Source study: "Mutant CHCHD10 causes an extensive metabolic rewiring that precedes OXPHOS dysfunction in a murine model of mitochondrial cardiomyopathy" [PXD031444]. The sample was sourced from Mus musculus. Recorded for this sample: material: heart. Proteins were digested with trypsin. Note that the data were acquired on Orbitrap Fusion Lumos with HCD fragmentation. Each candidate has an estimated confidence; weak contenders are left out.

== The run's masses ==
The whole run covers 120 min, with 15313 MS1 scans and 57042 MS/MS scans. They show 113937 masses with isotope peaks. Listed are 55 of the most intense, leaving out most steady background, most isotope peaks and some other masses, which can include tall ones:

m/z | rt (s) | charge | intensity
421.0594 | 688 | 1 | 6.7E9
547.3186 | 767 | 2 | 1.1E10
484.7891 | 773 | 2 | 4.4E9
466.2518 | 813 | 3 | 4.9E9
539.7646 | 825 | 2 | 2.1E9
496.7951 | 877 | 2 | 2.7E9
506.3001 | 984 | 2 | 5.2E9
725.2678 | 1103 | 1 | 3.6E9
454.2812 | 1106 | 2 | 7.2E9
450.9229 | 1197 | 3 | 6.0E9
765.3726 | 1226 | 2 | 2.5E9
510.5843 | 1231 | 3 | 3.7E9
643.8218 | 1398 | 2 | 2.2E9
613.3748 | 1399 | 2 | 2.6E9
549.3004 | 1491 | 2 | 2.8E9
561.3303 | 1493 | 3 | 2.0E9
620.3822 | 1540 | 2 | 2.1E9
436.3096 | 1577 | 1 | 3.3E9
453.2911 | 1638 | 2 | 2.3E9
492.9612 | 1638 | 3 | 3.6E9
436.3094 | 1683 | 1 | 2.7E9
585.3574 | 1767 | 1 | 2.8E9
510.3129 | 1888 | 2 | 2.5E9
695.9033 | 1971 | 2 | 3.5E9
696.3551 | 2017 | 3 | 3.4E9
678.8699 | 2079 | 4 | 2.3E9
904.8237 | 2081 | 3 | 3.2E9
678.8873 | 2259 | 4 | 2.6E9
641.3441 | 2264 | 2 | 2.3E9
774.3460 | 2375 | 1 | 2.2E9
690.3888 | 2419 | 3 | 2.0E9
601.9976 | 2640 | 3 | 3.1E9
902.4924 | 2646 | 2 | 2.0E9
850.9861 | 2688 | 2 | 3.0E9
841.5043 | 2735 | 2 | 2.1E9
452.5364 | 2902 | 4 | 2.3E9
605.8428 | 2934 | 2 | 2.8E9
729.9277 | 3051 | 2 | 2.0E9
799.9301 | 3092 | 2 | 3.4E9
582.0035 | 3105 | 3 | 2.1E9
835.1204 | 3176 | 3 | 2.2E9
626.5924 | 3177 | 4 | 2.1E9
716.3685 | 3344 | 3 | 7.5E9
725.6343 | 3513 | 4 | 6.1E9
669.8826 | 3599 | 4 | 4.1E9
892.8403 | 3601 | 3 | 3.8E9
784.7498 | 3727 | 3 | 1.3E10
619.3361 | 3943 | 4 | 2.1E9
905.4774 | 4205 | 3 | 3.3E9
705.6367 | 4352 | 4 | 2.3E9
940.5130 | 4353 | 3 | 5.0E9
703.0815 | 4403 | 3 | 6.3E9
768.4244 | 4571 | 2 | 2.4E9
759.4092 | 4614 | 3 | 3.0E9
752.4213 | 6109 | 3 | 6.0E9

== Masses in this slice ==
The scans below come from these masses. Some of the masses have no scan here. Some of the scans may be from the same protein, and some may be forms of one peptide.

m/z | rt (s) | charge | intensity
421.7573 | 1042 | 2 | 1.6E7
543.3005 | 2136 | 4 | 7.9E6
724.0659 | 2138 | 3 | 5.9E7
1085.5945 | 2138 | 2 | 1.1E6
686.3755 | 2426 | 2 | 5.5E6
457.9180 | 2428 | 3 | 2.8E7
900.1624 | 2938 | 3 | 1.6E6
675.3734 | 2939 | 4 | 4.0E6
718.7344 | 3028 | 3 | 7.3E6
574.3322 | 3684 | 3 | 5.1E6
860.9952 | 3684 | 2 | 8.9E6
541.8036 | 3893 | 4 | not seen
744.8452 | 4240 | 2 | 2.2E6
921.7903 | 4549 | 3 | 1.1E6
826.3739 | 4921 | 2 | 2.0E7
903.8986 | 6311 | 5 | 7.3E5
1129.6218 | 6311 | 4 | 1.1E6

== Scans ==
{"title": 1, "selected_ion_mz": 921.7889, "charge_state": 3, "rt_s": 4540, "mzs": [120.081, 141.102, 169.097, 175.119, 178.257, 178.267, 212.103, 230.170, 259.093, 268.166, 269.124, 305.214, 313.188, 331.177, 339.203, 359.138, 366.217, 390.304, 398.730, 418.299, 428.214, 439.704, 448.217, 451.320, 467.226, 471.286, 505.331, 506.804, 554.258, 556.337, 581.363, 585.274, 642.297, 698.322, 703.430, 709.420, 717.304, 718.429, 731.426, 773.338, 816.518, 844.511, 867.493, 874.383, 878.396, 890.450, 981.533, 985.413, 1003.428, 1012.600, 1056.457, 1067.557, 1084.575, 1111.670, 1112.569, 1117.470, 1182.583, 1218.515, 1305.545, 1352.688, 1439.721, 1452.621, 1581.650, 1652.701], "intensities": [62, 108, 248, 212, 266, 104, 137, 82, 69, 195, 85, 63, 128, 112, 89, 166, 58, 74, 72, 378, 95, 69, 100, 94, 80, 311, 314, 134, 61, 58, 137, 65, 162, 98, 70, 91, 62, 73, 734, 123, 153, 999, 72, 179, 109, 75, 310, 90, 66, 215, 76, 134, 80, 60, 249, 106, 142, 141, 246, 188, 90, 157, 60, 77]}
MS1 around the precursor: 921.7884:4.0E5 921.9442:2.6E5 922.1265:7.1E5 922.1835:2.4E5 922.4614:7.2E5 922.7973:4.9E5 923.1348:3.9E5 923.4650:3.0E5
Ranked matches:
  [TMTpro]-LSPELPAVAEFSTNETMGHSADR (confident)
Assignments:
844.511	b5
731.426	b4
418.299	b1
505.331	b2
169.097	int(PA)
1305.545	y12
1012.600	b7
175.119	y1
268.166	int(PAV)
874.383	y8
642.297	y6
1452.621	y13
816.518	a5
1218.515	y11
773.338	y7
141.102	int(PA-CO)
1117.470	y10
448.217	y4
985.413	y9-H2O
339.203	int(PAVA)
1652.701	y15
390.304	a1
703.430	a4
1003.428	y9
585.274	y5
305.214	whole tag
120.081	F immonium
1111.670	b8
1581.650	y14

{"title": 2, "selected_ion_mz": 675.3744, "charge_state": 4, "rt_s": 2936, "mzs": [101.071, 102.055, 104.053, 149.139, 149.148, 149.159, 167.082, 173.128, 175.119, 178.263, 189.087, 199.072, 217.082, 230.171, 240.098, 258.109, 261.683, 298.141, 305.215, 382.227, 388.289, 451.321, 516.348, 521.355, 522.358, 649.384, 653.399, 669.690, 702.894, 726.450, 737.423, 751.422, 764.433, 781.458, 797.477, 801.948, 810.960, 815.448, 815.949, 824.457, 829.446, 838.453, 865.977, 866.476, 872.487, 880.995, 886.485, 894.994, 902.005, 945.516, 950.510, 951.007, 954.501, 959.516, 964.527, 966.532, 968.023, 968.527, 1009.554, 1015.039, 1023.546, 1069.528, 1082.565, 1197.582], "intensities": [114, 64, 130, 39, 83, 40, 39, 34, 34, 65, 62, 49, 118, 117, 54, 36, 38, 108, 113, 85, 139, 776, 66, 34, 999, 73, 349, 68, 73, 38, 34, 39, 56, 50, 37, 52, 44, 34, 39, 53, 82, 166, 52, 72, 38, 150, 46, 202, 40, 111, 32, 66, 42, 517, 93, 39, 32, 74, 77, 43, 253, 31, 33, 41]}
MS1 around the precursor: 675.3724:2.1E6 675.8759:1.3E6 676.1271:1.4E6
Ranked matches:
  DTVTK[TMTpro]DNGIRPSSLEQMAK[TMTpro] (confident)
Assignments:
522.358	y2
451.321	y1
959.516	b15++
653.399	y3
1023.546	b16++
894.994	b14++
838.453	b13++
104.053	M immonium
217.082	b2
101.071	Q immonium
305.215	whole tag
298.141	b3-H2O
964.527	b6
829.446	b13-H2O++
649.384	int(TK[TMTpro]D)
702.894	b10++
951.007	b15-NH3++
102.055	E immonium
189.087	a2
764.433	y4-NH3
240.098	int(EQ-H2O)
801.948	y12-H2O++
781.458	y4
199.072	b2-H2O
886.485	b14-NH3++
810.960	y12++
1015.039	b16-NH3++
751.422	b11++
261.683	y2++
258.109	int(EQ)
950.510	b15-H2O++

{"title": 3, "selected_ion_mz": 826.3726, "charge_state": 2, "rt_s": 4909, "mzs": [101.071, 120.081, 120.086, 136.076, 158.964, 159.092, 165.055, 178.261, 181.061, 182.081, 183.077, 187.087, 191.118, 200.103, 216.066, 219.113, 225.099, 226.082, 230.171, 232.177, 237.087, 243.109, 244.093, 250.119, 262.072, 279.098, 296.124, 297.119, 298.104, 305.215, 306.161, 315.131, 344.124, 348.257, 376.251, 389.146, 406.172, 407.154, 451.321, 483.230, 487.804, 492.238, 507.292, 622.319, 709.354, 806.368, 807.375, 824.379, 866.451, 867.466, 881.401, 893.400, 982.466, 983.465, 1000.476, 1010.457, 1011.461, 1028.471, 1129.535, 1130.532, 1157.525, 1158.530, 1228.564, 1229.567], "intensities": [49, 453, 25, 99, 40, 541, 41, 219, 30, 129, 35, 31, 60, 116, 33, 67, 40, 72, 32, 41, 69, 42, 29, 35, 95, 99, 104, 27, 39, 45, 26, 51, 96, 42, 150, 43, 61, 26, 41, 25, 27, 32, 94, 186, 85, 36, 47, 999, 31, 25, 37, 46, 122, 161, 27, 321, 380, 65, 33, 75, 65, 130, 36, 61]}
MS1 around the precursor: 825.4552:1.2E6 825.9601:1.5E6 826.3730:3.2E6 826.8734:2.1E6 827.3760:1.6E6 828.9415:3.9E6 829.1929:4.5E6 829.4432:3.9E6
Ranked matches:
  [TMTpro]-AMDSDWFAQNY (confident)
Assignments:
824.379	b5
159.092	W immonium
120.081	F immonium
1011.461	b6 iso1
1010.457	b6
622.319	b3
376.251	b1
182.081	y1
982.466	a6
200.103	int(AQ)
296.124	y2
136.076	Y immonium
279.098	y2-NH3
507.292	b2
709.354	b4
219.113	int(FA)
1157.525	b7
406.172	y3-H2O
191.118	int(FA-CO)
101.071	Q immonium
305.215	whole tag
389.146	int(SDW)
243.109	int(QN)
348.257	a1
1228.564	b8
806.368	b5-H2O
1129.535	a7
407.154	y3-NH3

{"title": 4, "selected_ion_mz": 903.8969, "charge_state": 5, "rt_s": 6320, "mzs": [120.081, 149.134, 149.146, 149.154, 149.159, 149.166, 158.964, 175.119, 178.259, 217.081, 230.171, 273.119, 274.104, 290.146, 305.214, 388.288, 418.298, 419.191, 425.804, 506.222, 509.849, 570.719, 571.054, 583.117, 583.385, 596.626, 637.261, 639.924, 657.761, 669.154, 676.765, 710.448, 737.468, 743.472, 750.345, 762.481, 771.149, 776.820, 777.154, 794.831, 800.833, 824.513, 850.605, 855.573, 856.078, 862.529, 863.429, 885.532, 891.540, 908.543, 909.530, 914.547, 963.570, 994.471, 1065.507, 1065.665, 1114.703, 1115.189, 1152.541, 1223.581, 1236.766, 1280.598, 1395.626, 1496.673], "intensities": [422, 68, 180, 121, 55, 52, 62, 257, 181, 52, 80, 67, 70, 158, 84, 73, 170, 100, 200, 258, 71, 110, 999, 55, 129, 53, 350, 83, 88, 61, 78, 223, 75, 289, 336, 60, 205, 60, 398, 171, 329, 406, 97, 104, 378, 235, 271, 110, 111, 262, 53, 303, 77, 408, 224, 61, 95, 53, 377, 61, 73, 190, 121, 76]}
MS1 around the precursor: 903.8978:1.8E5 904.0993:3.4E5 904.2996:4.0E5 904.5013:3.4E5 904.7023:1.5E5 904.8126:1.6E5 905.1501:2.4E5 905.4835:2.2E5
Ranked matches:
  [TMTpro]-LK[TMTpro]PAFIK[TMTpro]PYGTVTAANSSFLTDGASAMLIMSEDR (confident)
Assignments:
571.054	b7+++
120.081	F immonium
994.471	y8
824.513	b15+++
777.154	b13+++
856.078	b7++
1152.541	y10
637.261	y5
750.345	y6
800.833	b14+++
743.472	b12+++
863.429	y7
506.222	y4
175.119	y1
862.529	b16+++
1065.507	y9
710.448	b11+++
425.804	b2++
1280.598	y12
418.298	b1
290.146	y2
583.385	b5++
1395.626	y13
891.540	b17+++
419.191	y3
850.605	b2
1114.703	b12++
657.761	b9+++
305.214	whole tag
639.924	b6++
676.765	b10+++
1496.673	y14
509.849	b4++
274.104	int(TDG)
273.119	y2-NH3
1223.581	y11
217.081	int(TD)

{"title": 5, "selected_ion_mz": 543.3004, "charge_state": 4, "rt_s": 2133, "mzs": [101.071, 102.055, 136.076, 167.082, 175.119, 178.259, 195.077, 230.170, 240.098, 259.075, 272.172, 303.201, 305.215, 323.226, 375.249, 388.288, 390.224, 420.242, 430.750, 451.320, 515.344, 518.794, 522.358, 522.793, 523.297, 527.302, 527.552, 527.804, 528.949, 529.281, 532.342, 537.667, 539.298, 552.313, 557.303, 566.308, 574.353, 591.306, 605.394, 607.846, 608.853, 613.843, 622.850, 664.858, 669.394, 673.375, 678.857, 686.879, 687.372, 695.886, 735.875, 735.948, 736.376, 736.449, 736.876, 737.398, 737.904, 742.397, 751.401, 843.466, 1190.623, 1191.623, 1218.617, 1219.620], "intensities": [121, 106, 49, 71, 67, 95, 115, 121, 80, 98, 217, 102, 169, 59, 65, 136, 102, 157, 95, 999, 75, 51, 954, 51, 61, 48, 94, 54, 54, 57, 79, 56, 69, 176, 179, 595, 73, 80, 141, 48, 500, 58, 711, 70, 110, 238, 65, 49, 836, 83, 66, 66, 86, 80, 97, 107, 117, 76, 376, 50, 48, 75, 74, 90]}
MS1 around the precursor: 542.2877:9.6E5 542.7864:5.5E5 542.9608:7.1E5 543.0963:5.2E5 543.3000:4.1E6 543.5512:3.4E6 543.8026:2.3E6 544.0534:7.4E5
Ranked matches:
  [TMTpro]-DNGIRPSSLEQM[Oxidation]AK[TMTpro] (confident)
Assignments:
451.320	y1
522.358	y2
687.372	b10++
622.850	b9++
566.308	b8++
751.401	b11++
557.303	b8-H2O++
305.215	whole tag
420.242	b1
605.394	y3-CH4SO
101.071	Q immonium
669.394	y3
102.055	E immonium
430.750	b5++
591.306	b3
742.397	b11-H2O++
678.857	b10-NH3++
523.297	b7++ iso1
613.843	b9-H2O++
522.793	b7++
843.466	b5-NH3
527.302	y11+++

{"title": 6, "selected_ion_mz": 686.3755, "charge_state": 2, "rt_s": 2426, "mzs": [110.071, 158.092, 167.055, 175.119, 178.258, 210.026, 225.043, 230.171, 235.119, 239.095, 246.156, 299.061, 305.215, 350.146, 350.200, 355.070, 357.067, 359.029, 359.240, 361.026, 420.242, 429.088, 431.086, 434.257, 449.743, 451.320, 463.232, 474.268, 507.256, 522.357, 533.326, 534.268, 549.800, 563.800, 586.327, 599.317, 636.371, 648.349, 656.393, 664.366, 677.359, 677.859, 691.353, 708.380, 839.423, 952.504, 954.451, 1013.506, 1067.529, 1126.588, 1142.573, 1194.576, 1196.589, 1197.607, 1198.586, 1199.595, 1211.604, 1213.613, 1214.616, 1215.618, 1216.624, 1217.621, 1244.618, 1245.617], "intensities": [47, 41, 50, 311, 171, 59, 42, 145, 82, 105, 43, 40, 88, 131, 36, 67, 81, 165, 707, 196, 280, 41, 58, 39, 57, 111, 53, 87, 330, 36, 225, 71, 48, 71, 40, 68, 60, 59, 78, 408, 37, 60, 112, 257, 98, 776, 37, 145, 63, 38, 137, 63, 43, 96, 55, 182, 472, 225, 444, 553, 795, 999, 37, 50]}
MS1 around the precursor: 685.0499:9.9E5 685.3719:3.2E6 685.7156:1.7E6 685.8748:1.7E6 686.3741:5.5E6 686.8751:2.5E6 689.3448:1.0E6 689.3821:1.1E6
Ranked matches:
  [TMTpro]-DLMPHDLAR (confident)
Assignments:
952.504	y8
359.240	y3
664.366	b3
507.256	b6++
175.119	y1
420.242	b1
708.380	y6
533.326	b2
1013.506	b6
350.146	int(PHD)
691.353	y6-NH3
839.423	y7
305.215	whole tag
474.268	y4
235.119	int(PH)
563.800	b7++
534.268	int(PHDLA)
599.317	b8++
677.859	precursor-NH3++
636.371	a3
449.743	b5++
463.232	int(PHDL)
110.071	H immonium
246.156	y2
158.092	y1-NH3
1126.588	b7

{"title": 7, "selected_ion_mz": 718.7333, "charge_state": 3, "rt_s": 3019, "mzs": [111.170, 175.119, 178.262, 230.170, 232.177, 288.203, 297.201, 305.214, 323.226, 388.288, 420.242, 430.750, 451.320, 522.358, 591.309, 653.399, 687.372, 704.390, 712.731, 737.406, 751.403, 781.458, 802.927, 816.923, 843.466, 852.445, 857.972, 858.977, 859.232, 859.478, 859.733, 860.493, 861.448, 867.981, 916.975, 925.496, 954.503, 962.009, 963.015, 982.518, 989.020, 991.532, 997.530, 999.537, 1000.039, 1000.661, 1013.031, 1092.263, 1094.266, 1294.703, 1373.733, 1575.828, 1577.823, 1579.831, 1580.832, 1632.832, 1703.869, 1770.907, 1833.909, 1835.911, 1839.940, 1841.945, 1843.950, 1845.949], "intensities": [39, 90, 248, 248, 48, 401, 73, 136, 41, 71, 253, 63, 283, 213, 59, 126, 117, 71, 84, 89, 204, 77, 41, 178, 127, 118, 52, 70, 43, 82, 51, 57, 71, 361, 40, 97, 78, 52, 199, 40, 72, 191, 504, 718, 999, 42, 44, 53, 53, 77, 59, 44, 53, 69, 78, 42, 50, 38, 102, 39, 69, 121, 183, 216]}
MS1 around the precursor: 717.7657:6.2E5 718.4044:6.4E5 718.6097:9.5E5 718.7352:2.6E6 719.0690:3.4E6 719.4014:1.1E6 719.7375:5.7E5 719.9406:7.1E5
Relative to scan 5, the neutral mass is about 15.99 Da lighter. Recurring here: that scan's b1, b3, b5++, b10++, b11++, y1 and y2. Moved by the same mass: that scan's y3 to 653.399.
Ranked matches:
  [TMTpro]-DNGIRPSSLEQMAK[TMTpro] (confident)
Assignments:
867.981	y13++
451.320	y1
420.242	b1
522.358	y2
751.403	b11++
816.923	b12++
305.214	whole tag
843.466	b5-NH3
653.399	y3
852.445	b13++
687.372	b10++
712.731	precursor-H2O+++
859.478	y13-H2O++ iso1
781.458	y4
1294.703	y9
704.390	b4
858.977	y13-H2O++
430.750	b5++
591.309	b3
1373.733	b10
860.493	b5
1703.869	b13
1632.832	b12

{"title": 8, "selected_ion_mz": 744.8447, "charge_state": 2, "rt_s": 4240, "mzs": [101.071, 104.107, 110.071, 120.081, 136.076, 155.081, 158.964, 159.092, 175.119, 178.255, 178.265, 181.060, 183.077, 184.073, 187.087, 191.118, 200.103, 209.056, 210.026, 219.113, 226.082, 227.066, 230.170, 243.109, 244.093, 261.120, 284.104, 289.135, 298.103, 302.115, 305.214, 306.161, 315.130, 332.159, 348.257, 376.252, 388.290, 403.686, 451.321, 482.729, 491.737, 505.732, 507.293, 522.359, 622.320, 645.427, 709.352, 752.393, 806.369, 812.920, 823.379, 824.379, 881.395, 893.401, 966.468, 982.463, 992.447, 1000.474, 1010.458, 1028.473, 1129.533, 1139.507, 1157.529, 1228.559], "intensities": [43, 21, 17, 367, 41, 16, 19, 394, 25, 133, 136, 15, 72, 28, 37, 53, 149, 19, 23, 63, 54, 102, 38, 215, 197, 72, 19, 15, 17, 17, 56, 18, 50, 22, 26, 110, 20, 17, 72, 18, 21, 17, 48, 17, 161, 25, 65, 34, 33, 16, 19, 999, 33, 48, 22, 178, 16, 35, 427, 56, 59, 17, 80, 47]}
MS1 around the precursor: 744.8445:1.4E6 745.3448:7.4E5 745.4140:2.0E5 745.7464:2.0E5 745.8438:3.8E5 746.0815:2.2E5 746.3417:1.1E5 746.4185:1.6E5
Relative to scan 3, this peptide measures about 163.06 Da lighter. Recurring here: that scan's b1, b2, b3, b4, b5, b6, b7 and b8.
Ranked matches:
  [TMTpro]-AMDSDWFAQN (confident)
Assignments:
824.379	b5
1010.458	b6
159.092	W immonium
120.081	F immonium
243.109	y2-H2O
244.093	y2-NH3
982.463	a6
622.320	b3
200.103	int(AQ)
376.252	b1
1157.529	b7
261.120	y2
709.352	b4
219.113	int(FA)
1129.533	a7
305.214	whole tag
191.118	int(FA-CO)
315.130	y3-NH3
507.293	b2
1228.559	b8
101.071	Q immonium
806.369	b5-H2O
348.257	a1
332.159	y3
1139.507	b7-H2O
302.115	int(DW)
992.447	b6-H2O

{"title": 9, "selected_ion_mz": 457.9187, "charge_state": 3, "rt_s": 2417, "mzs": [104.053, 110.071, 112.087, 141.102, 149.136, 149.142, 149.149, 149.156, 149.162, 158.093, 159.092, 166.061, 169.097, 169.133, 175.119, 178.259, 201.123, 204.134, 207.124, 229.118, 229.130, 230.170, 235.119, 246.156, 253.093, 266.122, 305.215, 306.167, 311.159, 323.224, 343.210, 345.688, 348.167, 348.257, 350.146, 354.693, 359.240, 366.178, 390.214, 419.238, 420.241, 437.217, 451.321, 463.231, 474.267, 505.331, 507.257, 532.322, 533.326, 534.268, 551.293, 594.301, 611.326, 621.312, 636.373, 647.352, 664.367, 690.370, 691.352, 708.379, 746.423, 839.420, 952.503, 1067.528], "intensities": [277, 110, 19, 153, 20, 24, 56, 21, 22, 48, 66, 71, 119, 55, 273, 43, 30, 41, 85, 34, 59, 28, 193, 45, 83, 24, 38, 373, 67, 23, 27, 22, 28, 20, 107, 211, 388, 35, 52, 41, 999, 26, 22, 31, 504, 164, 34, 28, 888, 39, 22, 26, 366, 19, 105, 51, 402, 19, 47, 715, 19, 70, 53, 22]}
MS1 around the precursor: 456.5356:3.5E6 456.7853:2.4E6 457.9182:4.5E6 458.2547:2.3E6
The same neutral mass as scan 6, in a different charge state and at about the same time. Recurring here: that scan's b6++, y1, y2, y3, y4, y6, y7 and y8.
Ranked matches:
  [TMTpro]-DLMPHDLAR (confident)
Assignments:
420.241	b1
533.326	b2
708.379	y6
474.267	y4
664.367	b3
359.240	y3
306.167	y5++
611.326	y5
104.053	M immonium
175.119	y1
354.693	y6++
235.119	int(PH)
505.331	a2
110.071	H immonium
350.146	int(PHD)
636.373	a3
207.124	int(PH-CO)
253.093	int(HD)
839.420	y7
229.130	y2-NH3
952.503	y8
158.093	y1-NH3
691.352	y6-NH3
246.156	y2
534.268	int(PHDLA)
305.215	whole tag
366.178	int(HDL)
229.118	int(DL)
507.257	b6++
463.231	int(PHDL)
201.123	int(DL-CO)
594.301	y5-NH3
437.217	int(HDLA)
345.688	y6-H2O++
112.087	R-NH3 immonium
690.370	y6-H2O

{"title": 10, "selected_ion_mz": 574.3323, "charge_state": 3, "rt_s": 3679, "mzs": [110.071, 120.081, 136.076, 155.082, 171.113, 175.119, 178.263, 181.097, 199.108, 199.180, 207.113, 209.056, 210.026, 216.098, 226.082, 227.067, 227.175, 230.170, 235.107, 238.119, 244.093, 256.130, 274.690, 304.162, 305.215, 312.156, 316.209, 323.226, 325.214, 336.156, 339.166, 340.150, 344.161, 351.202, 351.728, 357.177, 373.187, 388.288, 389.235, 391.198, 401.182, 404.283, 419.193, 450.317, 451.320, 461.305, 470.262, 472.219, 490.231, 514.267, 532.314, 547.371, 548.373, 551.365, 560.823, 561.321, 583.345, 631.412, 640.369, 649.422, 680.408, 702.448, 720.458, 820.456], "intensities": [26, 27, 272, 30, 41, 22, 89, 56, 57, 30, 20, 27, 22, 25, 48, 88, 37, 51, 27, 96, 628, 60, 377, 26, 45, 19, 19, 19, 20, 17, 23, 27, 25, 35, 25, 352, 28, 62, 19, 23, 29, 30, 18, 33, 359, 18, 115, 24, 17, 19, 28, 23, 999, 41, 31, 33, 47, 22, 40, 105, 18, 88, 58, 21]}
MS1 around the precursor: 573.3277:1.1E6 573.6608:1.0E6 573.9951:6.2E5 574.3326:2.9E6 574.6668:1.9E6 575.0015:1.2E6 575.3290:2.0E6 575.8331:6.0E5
Ranked matches:
  DQLLLGPTYATPK[TMTpro] (confident)
Assignments:
548.373	y2
244.093	b2
274.690	y2++
451.320	y1
357.177	b3
136.076	Y immonium
470.262	b4
649.422	y3
238.119	int(GPT-H2O)
227.067	b2-NH3
702.448	y4-H2O
256.130	int(GPT)
720.458	y4
199.108	int(PT)
181.097	int(PT-H2O)
226.082	b2-H2O
583.345	b5
305.215	whole tag
171.113	int(LG)
640.369	b6
227.175	int(LL)
561.321	y8-H2O++ iso1
560.823	y8-H2O++
155.082	int(GP)
199.180	int(LL-CO)
532.314	y7-H2O++
235.107	int(YA)
340.150	b3-NH3
351.728	y4-H2O++
216.098	a2
339.166	b3-H2O
631.412	y3-H2O
820.456	b8-H2O
207.113	int(YA-CO)
325.214	y3++
316.209	y3-H2O++
419.193	int(GPTY)
336.156	int(TYA)

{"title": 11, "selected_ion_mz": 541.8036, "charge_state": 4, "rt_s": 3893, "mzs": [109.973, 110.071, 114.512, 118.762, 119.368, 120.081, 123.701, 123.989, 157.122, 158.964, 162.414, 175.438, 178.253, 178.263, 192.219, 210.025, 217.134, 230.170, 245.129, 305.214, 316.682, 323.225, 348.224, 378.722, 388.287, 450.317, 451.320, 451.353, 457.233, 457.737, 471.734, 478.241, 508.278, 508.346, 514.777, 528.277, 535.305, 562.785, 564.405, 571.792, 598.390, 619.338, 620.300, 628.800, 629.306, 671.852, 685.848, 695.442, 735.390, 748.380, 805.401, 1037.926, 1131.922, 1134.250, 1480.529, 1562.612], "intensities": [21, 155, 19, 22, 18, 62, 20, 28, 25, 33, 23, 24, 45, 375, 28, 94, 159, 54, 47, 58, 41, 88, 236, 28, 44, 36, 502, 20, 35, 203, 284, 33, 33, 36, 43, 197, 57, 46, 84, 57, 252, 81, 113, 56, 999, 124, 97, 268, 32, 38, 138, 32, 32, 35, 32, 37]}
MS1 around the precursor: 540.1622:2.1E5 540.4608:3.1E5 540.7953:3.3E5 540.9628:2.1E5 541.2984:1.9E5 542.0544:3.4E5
Ranked matches:
  [TMTpro]-AQDEGHLSDIVPFK[TMTpro] (confident)
Assignments:
629.306	b9++
451.320	y1
471.734	b6++
695.442	y3
598.390	y2
348.224	y3++
528.277	b7++
217.134	int(PF-CO)
110.071	H immonium
805.401	b5
620.300	b9-H2O++
685.848	b10++
619.338	b3
120.081	F immonium
305.214	whole tag
571.792	b8++
245.129	int(PF)
562.785	b8-H2O++
748.380	b4

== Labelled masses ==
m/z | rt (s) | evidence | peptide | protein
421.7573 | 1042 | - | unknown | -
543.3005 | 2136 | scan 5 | [TMTpro]-DNGIRPSSLEQM[Oxidation]AK[TMTpro] | Hadhb
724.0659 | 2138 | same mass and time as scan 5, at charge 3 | [TMTpro]-DNGIRPSSLEQM[Oxidation]AK[TMTpro] | Hadhb
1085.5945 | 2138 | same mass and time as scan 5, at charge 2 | [TMTpro]-DNGIRPSSLEQM[Oxidation]AK[TMTpro] | Hadhb
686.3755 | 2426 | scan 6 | [TMTpro]-DLMPHDLAR | Hadhb
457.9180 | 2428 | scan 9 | [TMTpro]-DLMPHDLAR | Hadhb
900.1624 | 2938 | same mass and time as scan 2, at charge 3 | DTVTK[TMTpro]DNGIRPSSLEQMAK[TMTpro] | Hadhb
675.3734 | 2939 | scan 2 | DTVTK[TMTpro]DNGIRPSSLEQMAK[TMTpro] | Hadhb
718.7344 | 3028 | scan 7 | [TMTpro]-DNGIRPSSLEQMAK[TMTpro] | Hadhb
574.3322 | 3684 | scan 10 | DQLLLGPTYATPK[TMTpro] | Hadhb
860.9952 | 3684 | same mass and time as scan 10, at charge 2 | DQLLLGPTYATPK[TMTpro] | Hadhb
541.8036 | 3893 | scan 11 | [TMTpro]-AQDEGHLSDIVPFK[TMTpro] | Hadhb
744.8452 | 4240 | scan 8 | [TMTpro]-AMDSDWFAQN | Hadhb
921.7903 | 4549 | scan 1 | [TMTpro]-LSPELPAVAEFSTNETMGHSADR | Hadhb
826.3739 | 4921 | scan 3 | [TMTpro]-AMDSDWFAQNY | Hadhb
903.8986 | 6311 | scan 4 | [TMTpro]-LK[TMTpro]PAFIK[TMTpro]PYGTVTAANSSFLTDGASAMLIMSEDR | Hadhb
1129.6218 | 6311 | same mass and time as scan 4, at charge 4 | [TMTpro]-LK[TMTpro]PAFIK[TMTpro]PYGTVTAANSSFLTDGASAMLIMSEDR | Hadhb

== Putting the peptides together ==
- Scans 1, 2, 3, 4, 5, 6, 7, 8, 9, 10 and 11: 9 peptides of Trifunctional enzyme subunit beta, mitochondrial (Hadhb, Q99JY0). These scans cover residues 74-82, 208-230, 256-269, 274-326, 350-362 and 393-403 of its 475 residues.